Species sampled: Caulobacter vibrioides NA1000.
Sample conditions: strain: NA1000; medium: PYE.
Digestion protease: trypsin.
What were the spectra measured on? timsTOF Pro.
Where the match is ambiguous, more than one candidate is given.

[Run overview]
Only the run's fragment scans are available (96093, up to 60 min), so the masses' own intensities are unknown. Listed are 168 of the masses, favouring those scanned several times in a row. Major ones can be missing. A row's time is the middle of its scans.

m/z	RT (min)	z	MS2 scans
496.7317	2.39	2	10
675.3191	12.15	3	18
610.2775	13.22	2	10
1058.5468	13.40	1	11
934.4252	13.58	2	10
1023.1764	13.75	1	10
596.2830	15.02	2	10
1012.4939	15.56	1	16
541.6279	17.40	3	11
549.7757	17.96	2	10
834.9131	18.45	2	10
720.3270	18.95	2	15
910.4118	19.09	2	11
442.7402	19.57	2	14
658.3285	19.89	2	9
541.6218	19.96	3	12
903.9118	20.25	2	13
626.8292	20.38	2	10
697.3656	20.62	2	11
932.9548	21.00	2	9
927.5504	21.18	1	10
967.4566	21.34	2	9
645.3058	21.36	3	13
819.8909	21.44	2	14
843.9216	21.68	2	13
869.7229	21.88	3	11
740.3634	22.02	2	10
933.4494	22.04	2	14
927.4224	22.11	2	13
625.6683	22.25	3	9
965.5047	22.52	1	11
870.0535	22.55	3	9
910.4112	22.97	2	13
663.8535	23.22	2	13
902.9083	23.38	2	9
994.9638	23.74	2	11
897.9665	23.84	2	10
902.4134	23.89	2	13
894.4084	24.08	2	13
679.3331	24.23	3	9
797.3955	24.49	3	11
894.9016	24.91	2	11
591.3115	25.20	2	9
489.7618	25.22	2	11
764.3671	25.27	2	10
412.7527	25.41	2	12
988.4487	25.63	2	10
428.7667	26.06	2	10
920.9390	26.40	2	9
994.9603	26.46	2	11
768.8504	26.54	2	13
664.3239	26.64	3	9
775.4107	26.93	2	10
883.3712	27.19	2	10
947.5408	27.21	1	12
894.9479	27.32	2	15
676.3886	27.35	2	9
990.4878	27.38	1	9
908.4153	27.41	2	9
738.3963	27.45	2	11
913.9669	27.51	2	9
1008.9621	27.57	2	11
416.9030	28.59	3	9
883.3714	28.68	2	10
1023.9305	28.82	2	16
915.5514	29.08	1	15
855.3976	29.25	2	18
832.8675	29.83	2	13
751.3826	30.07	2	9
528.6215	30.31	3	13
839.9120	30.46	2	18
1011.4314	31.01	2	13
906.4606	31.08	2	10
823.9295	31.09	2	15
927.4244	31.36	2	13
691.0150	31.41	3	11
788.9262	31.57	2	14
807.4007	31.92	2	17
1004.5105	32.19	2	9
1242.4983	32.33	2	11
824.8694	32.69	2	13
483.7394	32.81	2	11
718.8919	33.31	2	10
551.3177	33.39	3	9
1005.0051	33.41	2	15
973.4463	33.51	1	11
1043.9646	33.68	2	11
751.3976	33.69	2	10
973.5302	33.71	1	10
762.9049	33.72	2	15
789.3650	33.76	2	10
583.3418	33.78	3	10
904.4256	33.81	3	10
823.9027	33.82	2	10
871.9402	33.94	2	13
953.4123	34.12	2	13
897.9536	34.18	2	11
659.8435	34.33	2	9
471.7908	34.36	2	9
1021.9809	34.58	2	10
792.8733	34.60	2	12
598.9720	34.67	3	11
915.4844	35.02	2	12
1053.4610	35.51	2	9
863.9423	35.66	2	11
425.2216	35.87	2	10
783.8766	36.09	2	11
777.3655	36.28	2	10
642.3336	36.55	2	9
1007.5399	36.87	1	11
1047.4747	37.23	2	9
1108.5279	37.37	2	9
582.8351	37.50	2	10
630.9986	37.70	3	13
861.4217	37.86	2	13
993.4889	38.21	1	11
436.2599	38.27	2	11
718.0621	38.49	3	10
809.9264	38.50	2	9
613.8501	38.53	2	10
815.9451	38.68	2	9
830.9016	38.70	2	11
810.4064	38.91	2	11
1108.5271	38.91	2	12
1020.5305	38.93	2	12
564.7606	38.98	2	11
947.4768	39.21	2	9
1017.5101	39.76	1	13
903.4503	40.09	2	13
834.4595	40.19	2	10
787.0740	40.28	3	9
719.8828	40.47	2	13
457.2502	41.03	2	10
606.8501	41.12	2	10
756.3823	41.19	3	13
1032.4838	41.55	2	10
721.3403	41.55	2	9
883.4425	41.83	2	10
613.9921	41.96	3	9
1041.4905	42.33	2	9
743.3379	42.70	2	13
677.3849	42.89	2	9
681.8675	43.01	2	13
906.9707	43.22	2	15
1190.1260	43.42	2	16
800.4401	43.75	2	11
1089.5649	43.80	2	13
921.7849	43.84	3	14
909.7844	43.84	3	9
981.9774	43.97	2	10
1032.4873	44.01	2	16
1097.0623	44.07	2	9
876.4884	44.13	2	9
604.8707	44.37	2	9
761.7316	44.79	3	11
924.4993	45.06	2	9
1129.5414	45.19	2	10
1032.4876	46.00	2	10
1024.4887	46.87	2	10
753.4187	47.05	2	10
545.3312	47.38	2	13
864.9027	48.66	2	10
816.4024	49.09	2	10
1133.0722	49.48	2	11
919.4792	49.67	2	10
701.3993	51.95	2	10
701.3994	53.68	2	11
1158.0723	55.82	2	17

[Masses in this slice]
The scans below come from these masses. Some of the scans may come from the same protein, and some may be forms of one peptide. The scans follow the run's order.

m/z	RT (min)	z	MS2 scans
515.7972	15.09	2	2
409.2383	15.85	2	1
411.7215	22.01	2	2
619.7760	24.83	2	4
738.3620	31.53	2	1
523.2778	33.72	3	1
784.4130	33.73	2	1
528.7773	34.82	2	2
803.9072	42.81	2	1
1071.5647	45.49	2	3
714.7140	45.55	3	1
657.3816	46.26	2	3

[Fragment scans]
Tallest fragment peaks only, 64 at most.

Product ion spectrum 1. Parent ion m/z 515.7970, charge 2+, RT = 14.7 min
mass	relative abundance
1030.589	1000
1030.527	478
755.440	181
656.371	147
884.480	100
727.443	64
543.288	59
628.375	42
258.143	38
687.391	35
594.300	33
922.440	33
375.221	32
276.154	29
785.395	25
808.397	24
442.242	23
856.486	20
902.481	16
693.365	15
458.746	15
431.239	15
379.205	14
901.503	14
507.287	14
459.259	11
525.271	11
Interpreted peaks: 276.15 is y(2) +EK | 375.22 is y(3) +V | 442.24 is b(4) | 543.29 is b(5) +T | 656.37 is b(6) +I | 755.44 is b(7) +V | 884.48 is b(8) +E | 258.14 is y(2)-H2O | 525.27 is b(5)-H2O | 628.38 is a(6) | 727.44 is a(7) | 856.49 is a(8) | 507.29 is precursor-NH3^2 | 1030.59 is precursor
What it could be:
1) GRVETIVEK	high, 99%

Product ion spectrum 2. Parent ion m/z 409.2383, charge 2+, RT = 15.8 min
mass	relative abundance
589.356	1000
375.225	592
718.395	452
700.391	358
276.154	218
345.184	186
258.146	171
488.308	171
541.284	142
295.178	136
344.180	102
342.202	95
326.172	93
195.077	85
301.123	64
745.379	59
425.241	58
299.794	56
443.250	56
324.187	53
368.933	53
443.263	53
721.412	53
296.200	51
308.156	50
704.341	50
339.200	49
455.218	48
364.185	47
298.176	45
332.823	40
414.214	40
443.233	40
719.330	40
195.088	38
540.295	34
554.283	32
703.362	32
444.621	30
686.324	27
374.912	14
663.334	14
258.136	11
Compared with scan 1, this peptide measures about 213.12 Da lighter. Shared peaks include that scan's y(2) and y(3). Moved by the same mass: that scan's b(6) to 443.25 (b(4) here).
Interpreted peaks: 276.15 is y(2) +EK | 375.23 is y(3) +V | 488.31 is y(4) +I | 589.36 is y(5) +T | 295.18 is y(5)^2 | 718.40 is y(6) +E | 443.25 is b(4) | 258.15 is y(2)-H2O | 700.39 is y(6)-H2O | 425.24 is b(4)-H2O | 326.17 is ETI-H2O internal | 342.20 is IVE internal | 344.18 is ETI internal
What it could be:
1) VETIVEK	high, 99%

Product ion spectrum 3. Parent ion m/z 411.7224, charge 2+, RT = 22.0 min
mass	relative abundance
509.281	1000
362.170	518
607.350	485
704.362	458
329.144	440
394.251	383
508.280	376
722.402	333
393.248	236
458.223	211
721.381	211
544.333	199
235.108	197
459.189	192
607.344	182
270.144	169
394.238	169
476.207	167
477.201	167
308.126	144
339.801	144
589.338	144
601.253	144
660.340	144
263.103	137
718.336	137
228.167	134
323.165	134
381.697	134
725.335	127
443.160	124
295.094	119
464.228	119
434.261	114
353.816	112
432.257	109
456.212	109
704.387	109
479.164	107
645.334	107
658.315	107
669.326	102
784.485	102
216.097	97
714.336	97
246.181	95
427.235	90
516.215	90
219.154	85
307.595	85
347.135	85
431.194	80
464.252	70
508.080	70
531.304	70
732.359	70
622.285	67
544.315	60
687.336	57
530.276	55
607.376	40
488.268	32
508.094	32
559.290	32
Interpreted peaks: 246.18 is y(2) +VK | 393.25 is y(3) +F | 508.28 is y(4) +D | 607.34 is y(5) +V | 721.38 is y(6) +N | 216.10 is b(2) +TN | 589.34 is y(5)-H2O | 704.36 is y(6)-NH3 | 658.32 is b(6)-H2O
What it could be:
1) TNVDFVK	high, 99%

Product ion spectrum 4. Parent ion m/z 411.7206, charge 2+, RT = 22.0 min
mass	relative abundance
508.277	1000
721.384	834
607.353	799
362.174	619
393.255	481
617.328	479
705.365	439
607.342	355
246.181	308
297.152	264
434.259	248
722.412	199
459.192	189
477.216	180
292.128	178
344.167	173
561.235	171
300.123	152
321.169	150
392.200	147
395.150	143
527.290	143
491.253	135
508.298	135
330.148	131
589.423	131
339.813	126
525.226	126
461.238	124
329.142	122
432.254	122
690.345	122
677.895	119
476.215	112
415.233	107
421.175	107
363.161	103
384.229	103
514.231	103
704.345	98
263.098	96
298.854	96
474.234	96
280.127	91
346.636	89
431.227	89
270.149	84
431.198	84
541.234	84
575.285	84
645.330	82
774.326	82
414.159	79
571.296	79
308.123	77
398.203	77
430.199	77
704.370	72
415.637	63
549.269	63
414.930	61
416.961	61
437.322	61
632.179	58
Same precursor as scan 3 and at about the same time. The peaks in common include that scan's y(2), y(3), y(4), y(5) and y(6).
Interpreted peaks: 246.18 is y(2) +VK | 393.26 is y(3) +F | 508.28 is y(4) +D | 607.34 is y(5) +V | 721.38 is y(6) +N | 430.20 is b(4) | 491.25 is y(4)-NH3 | 704.37 is y(6)-NH3 | 297.15 is b(3)-H2O | 461.24 is VDFV internal | 476.22 is NVDF internal
What it could be:
1) TNVDFVK	high, 99%

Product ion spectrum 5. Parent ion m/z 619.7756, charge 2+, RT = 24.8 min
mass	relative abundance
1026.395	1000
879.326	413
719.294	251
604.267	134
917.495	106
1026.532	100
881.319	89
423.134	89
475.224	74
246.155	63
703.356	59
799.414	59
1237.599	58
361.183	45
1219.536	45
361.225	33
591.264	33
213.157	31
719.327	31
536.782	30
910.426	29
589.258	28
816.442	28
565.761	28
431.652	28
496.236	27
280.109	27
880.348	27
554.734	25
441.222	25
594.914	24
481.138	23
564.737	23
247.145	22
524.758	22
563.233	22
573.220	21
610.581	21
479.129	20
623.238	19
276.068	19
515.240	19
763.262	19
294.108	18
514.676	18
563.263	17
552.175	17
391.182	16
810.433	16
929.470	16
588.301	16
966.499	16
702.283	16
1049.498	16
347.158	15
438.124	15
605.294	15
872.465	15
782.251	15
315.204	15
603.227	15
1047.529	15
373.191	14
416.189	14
Interpreted peaks: 246.16 is y(2) +AR | 361.18 is y(3) +D | 475.22 is y(5) +GG | 604.27 is y(6) +E | 719.29 is y(7) +D | 879.33 is y(8) +C(+57.02) | 1026.40 is y(9) +F | 563.23 is y(10)^2 +V | 213.16 is b(2) +LV | 431.65 is y(8)-NH3^2 | 247.15 is VF internal | 423.13 is FC(+57.02)D internal | 552.18 is FC(+57.02)DE internal
What it could be:
1) LVFC(+57.02)DEGGDAR	high, 99%

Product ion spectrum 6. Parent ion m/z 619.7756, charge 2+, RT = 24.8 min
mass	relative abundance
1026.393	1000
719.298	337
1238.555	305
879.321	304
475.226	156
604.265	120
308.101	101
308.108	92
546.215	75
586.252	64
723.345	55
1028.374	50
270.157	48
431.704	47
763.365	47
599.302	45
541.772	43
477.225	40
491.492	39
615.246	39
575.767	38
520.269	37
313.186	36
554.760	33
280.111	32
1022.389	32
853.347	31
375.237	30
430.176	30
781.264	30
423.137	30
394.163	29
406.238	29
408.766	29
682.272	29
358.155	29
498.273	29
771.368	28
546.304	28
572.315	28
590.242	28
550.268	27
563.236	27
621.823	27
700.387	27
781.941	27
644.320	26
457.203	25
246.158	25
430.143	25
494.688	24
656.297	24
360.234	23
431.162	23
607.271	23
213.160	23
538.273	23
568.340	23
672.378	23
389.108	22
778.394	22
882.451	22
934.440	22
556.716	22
The same precursor as scan 5 and at about the same time. The peaks in common include scan 5's b(2), y(2), y(5), y(6), y(7), y(8), y(9) and y(10)^2.
Interpreted peaks: 246.16 is y(2) +AR | 475.23 is y(5) +GGD | 604.27 is y(6) +E | 719.30 is y(7) +D | 879.32 is y(8) +C(+57.02) | 1026.39 is y(9) +F | 563.24 is y(10)^2 +V | 213.16 is b(2) +LV | 360.23 is b(3) +F | 520.27 is b(4) +C(+57.02) | 586.25 is y(6)-H2O | 431.16 is y(8)-H2O^2 | 1238.56 is precursor | 280.11 is FC(+57.02)-CO internal | 308.11 is FC(+57.02) internal | 423.14 is FC(+57.02)D internal
What it could be:
1) LVFC(+57.02)DEGGDAR	high, 99%

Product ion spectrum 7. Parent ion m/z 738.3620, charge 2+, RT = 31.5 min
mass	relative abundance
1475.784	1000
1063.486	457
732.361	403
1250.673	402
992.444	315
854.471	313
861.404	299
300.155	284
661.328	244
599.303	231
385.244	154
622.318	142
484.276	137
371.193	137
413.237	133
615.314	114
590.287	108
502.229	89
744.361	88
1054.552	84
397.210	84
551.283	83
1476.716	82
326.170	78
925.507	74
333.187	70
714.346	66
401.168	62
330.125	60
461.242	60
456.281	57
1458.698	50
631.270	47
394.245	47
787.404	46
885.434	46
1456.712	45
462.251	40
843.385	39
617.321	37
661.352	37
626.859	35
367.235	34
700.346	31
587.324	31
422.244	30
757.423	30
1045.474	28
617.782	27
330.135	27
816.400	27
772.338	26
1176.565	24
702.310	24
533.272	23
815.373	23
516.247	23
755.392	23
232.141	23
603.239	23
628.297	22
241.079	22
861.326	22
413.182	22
Interpreted peaks: 232.14 is y(2) +GR | 333.19 is y(3) +T | 461.24 is y(4) +Q | 590.29 is y(5) +E | 661.33 is y(6) +A | 732.36 is y(7) +A | 861.40 is y(8) +E | 992.44 is y(9) +M | 1063.49 is y(10) +A | 1176.57 is y(11) +I | 300.16 is b(3) +LDA | 413.24 is b(4) +I | 484.28 is b(5) +A | 615.31 is b(6) +M | 744.36 is b(7) +E | 714.35 is y(7)-H2O | 843.39 is y(8)-H2O | 1045.47 is y(10)-H2O | 385.24 is a(4) | 456.28 is a(5) | 587.32 is a(6) | 371.19 is DAIA internal | 401.17 is EAAE internal
What it could be:
1) LDAIAMEAAEQTGR	high, 99%
Looks chimeric with: GPAPVEAPAPSIVDR (2+), giving 551.28 is b(6) | 622.32 is b(7) | 757.42 is y(7) | 854.47 is y(8) | 925.51 is y(9) | 1054.55 is y(10) | 1250.67 is y(12)

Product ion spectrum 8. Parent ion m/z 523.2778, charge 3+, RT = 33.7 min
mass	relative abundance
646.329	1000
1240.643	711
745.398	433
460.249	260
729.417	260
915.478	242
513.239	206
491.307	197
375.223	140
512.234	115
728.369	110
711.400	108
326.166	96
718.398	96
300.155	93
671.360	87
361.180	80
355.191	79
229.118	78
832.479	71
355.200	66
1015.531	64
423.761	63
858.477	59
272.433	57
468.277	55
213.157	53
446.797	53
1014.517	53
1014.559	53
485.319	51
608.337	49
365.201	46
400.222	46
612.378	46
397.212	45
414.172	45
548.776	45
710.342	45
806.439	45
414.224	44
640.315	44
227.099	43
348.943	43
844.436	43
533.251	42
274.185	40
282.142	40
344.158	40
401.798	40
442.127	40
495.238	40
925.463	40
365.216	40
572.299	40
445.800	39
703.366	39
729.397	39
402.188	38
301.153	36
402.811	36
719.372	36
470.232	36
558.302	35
Interpreted peaks: 375.22 is y(3) +LDK | 729.42 is y(6) +PEK | 365.22 is y(6)^2 | 844.44 is y(7) +D | 915.48 is y(8) +A | 1014.56 is y(9) +V | 572.30 is y(10)^2 +E | 1240.64 is y(11) +P | 229.12 is b(2) +LD | 711.40 is y(6)-H2O | 719.37 is y(13)-NH3^2 | 355.20 is PEK internal | 397.21 is PEVA internal | 512.23 is PEVAD internal
What it could be:
1) LDVPEVADPEKLDK	high, 99%
Looks chimeric with: GEIVWVDAR (2+), giving 300.16 is b(3) | 361.18 is y(3) | 460.25 is y(4) | 646.33 is y(5) | 745.40 is y(6)

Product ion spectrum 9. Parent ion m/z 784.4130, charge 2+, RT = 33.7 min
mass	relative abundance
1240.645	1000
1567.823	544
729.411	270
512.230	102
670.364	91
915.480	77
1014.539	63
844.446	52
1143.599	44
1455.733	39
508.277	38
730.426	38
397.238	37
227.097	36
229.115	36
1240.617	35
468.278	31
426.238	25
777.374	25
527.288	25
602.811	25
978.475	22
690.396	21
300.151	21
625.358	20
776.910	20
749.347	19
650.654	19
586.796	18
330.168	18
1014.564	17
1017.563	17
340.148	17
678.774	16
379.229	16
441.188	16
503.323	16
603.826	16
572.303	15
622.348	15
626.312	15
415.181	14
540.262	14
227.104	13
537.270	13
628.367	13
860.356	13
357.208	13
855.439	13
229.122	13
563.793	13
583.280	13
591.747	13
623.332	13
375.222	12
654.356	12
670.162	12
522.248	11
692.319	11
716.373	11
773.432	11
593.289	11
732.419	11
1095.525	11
Same neutral mass as scan 8, at another charge and at about the same time. Recurring here: that scan's b(2), y(3), y(6), y(7), y(8), y(9), y(10)^2 and y(11).
Interpreted peaks: 375.22 is y(3) +LDK | 503.32 is y(4) +K | 729.41 is y(6) +PE | 844.45 is y(7) +D | 915.48 is y(8) +A | 1014.54 is y(9) +V | 1143.60 is y(10) +E | 572.30 is y(10)^2 | 1240.65 is y(11) +P | 670.36 is y(12)^2 +V | 229.12 is b(2) +LD | 357.21 is y(3)-H2O | 563.79 is y(10)-NH3^2 | 1567.82 is precursor | 227.10 is PE internal | 415.18 is EVAD internal
What it could be:
1) LDVPEVADPEKLDK	high, 99%

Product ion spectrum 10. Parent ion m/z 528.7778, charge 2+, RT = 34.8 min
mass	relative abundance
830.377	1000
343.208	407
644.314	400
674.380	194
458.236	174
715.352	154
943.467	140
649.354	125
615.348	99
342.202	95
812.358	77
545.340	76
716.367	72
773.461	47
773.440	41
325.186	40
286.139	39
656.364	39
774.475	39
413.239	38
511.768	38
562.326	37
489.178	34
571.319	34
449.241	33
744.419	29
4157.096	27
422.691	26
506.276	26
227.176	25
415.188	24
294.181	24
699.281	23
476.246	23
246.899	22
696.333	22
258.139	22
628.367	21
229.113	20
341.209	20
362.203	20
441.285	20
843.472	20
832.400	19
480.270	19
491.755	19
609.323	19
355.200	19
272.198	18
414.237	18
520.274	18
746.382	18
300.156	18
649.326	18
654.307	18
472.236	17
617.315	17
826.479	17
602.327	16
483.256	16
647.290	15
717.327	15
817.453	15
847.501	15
Interpreted peaks: 343.21 is y(3) +PAR | 458.24 is y(4) +D | 644.31 is y(5) +W | 715.35 is y(6) +A | 830.38 is y(7) +D | 943.47 is y(8) +L | 472.24 is y(8)^2 | 227.18 is b(2) +IL | 342.20 is b(3) +D | 413.24 is b(4) +A | 696.33 is b(6)-H2O | 300.16 is LDA internal
What it could be:
1) ILDAWDPAR	high, 99%

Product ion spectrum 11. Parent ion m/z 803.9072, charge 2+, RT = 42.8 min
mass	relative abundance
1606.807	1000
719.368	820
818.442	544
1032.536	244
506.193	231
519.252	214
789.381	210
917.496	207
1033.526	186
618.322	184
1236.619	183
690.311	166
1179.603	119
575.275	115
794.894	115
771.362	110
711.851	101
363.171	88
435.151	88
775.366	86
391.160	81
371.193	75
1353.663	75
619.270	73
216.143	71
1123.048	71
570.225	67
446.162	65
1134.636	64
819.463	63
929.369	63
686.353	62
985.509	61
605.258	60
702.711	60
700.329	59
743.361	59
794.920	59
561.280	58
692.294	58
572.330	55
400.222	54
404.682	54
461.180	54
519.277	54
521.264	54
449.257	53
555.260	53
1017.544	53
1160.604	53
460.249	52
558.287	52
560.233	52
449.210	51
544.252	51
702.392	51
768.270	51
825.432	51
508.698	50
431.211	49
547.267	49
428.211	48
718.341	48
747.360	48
Interpreted peaks: 519.25 is y(5) | 618.32 is y(6) +V | 719.37 is y(7) +T | 818.44 is y(8) +V | 917.50 is y(9) +V | 1032.54 is y(10) +D | 1179.60 is y(11) +F | 1236.62 is y(12) +G | 711.85 is y(14)^2 +AD | 371.19 is b(4) | 428.21 is b(5) +G | 575.28 is b(6) +F | 690.31 is b(7) +D | 789.38 is b(8) +V | 771.36 is b(8)-H2O | 400.22 is a(5) | 794.89 is precursor-H2O^2 | 1606.81 is precursor | 391.16 is ADGF internal | 435.15 is DGFD internal
What it could be:
1) ALADGFDVVTVAEGSR	high, 99%

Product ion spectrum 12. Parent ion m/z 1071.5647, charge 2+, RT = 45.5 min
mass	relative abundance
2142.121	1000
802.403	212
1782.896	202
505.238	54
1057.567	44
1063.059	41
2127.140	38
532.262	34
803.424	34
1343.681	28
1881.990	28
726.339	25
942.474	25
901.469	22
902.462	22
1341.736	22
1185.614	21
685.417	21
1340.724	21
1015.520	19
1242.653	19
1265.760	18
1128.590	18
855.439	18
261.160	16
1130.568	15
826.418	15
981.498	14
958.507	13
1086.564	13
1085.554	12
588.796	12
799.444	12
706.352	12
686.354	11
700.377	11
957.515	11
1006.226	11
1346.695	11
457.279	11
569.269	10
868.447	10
Interpreted peaks: 505.24 is y(4) | 802.40 is y(7) +PTV | 901.47 is y(8) +V | 1057.57 is y(10) +GV | 1128.59 is y(11) +A | 1185.61 is y(12) +G | 1343.68 is y(14) +SA | 1782.90 is y(18) | 1881.99 is y(19) +V | 261.16 is b(2) +LF | 457.28 is b(4) +VP | 686.35 is b(6) +ND | 799.44 is b(7) +L | 957.52 is b(9) +SA | 1085.55 is b(11) +GA | 1340.72 is b(14) +GVV | 868.45 is b(8)-H2O | 1063.06 is precursor-NH3^2 | 2142.12 is precursor | 1086.56 is b(11) isotope | 1341.74 is b(14) isotope
What it could be:
1) LFVPNDLSAGAGVVPTVDQSR	high, 99%

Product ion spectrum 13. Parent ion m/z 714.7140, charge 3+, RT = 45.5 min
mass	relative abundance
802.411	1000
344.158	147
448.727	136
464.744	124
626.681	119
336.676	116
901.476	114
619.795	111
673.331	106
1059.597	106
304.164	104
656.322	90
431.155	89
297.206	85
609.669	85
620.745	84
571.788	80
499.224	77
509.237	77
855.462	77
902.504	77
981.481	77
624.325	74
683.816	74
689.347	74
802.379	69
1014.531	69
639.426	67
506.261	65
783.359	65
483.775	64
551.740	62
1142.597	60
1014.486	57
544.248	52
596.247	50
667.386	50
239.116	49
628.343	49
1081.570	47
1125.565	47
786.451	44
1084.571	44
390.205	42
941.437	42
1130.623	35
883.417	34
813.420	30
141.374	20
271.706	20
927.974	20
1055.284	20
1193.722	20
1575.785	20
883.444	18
Interpreted peaks: 390.21 is y(3) +QSR | 802.41 is y(7) | 901.48 is y(8) +V | 1014.53 is b(10) | 1142.60 is b(12) +AG | 883.44 is y(18)-NH3^2 | 1125.57 is b(12)-NH3
What it could be:
1) LFVPNDLSAGAGVVPTVDQSR	fairly high, 90%

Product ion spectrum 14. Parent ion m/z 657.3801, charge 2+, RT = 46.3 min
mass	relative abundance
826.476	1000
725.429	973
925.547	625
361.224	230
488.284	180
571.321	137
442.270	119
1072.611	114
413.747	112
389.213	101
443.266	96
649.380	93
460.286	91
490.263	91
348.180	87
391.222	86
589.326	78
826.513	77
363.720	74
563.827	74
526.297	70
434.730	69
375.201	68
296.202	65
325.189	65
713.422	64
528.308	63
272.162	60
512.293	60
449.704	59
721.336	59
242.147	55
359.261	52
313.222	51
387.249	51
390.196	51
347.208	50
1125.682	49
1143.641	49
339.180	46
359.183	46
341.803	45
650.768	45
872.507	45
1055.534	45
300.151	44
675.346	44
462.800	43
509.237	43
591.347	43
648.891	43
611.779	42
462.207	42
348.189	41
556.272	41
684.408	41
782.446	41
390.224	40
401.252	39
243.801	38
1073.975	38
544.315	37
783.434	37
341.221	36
Interpreted peaks: 442.27 is y(4) | 725.43 is y(7) +PVS | 826.48 is y(8) +T | 413.75 is y(8)^2 | 925.55 is y(9) +V | 1072.61 is y(10) +F | 1143.64 is y(11) +A | 242.15 is b(3) +GLA | 389.21 is b(4) +F | 488.28 is b(5) +V | 589.33 is b(6) +T | 528.31 is y(10)-NH3^2 | 563.83 is y(11)-NH3^2 | 571.32 is b(6)-H2O | 361.22 is a(4) | 460.29 is a(5) | 348.19 is FVT internal
What it could be:
1) GLAFVTPVSLGPR	high, 99%

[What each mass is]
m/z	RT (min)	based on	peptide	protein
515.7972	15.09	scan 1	GRVETIVEK	Ribosomal RNA small subunit methyltransferase E (A0A0H3CF65)
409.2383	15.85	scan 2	VETIVEK	Ribosomal RNA small subunit methyltransferase E (A0A0H3CF65)
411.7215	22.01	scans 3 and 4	TNVDFVK	Ribosomal RNA small subunit methyltransferase E (A0A0H3CF65)
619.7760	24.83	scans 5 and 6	LVFC(+57.02)DEGGDAR	Ribosomal RNA small subunit methyltransferase E (A0A0H3CF65)
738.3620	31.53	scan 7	LDAIAMEAAEQTGR	Ribosomal RNA small subunit methyltransferase E (A0A0H3CF65)
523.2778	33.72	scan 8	LDVPEVADPEKLDK	Ribosomal RNA small subunit methyltransferase E (A0A0H3CF65)
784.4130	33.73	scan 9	LDVPEVADPEKLDK	Ribosomal RNA small subunit methyltransferase E (A0A0H3CF65)
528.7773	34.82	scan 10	ILDAWDPAR	Ribosomal RNA small subunit methyltransferase E (A0A0H3CF65)
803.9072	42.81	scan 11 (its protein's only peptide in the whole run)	ALADGFDVVTVAEGSR	hfsH (rests on one peptide)
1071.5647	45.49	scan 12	LFVPNDLSAGAGVVPTVDQSR	Ribosomal RNA small subunit methyltransferase E (A0A0H3CF65)
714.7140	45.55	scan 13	LFVPNDLSAGAGVVPTVDQSR	Ribosomal RNA small subunit methyltransferase E (A0A0H3CF65)
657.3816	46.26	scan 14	GLAFVTPVSLGPR	Ribosomal RNA small subunit methyltransferase E (A0A0H3CF65)

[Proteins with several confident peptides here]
- Scans 1, 2, 3, 4, 5, 6, 7, 8, 9, 10, 12, 13 and 14: 9 peptides of Ribosomal RNA small subunit methyltransferase E (CCNA_03528, A0A0H3CF65). These scans cover residues 4-24, 87-95, 112-118, 122-158, 160-170 and 203-215 of its 238 residues.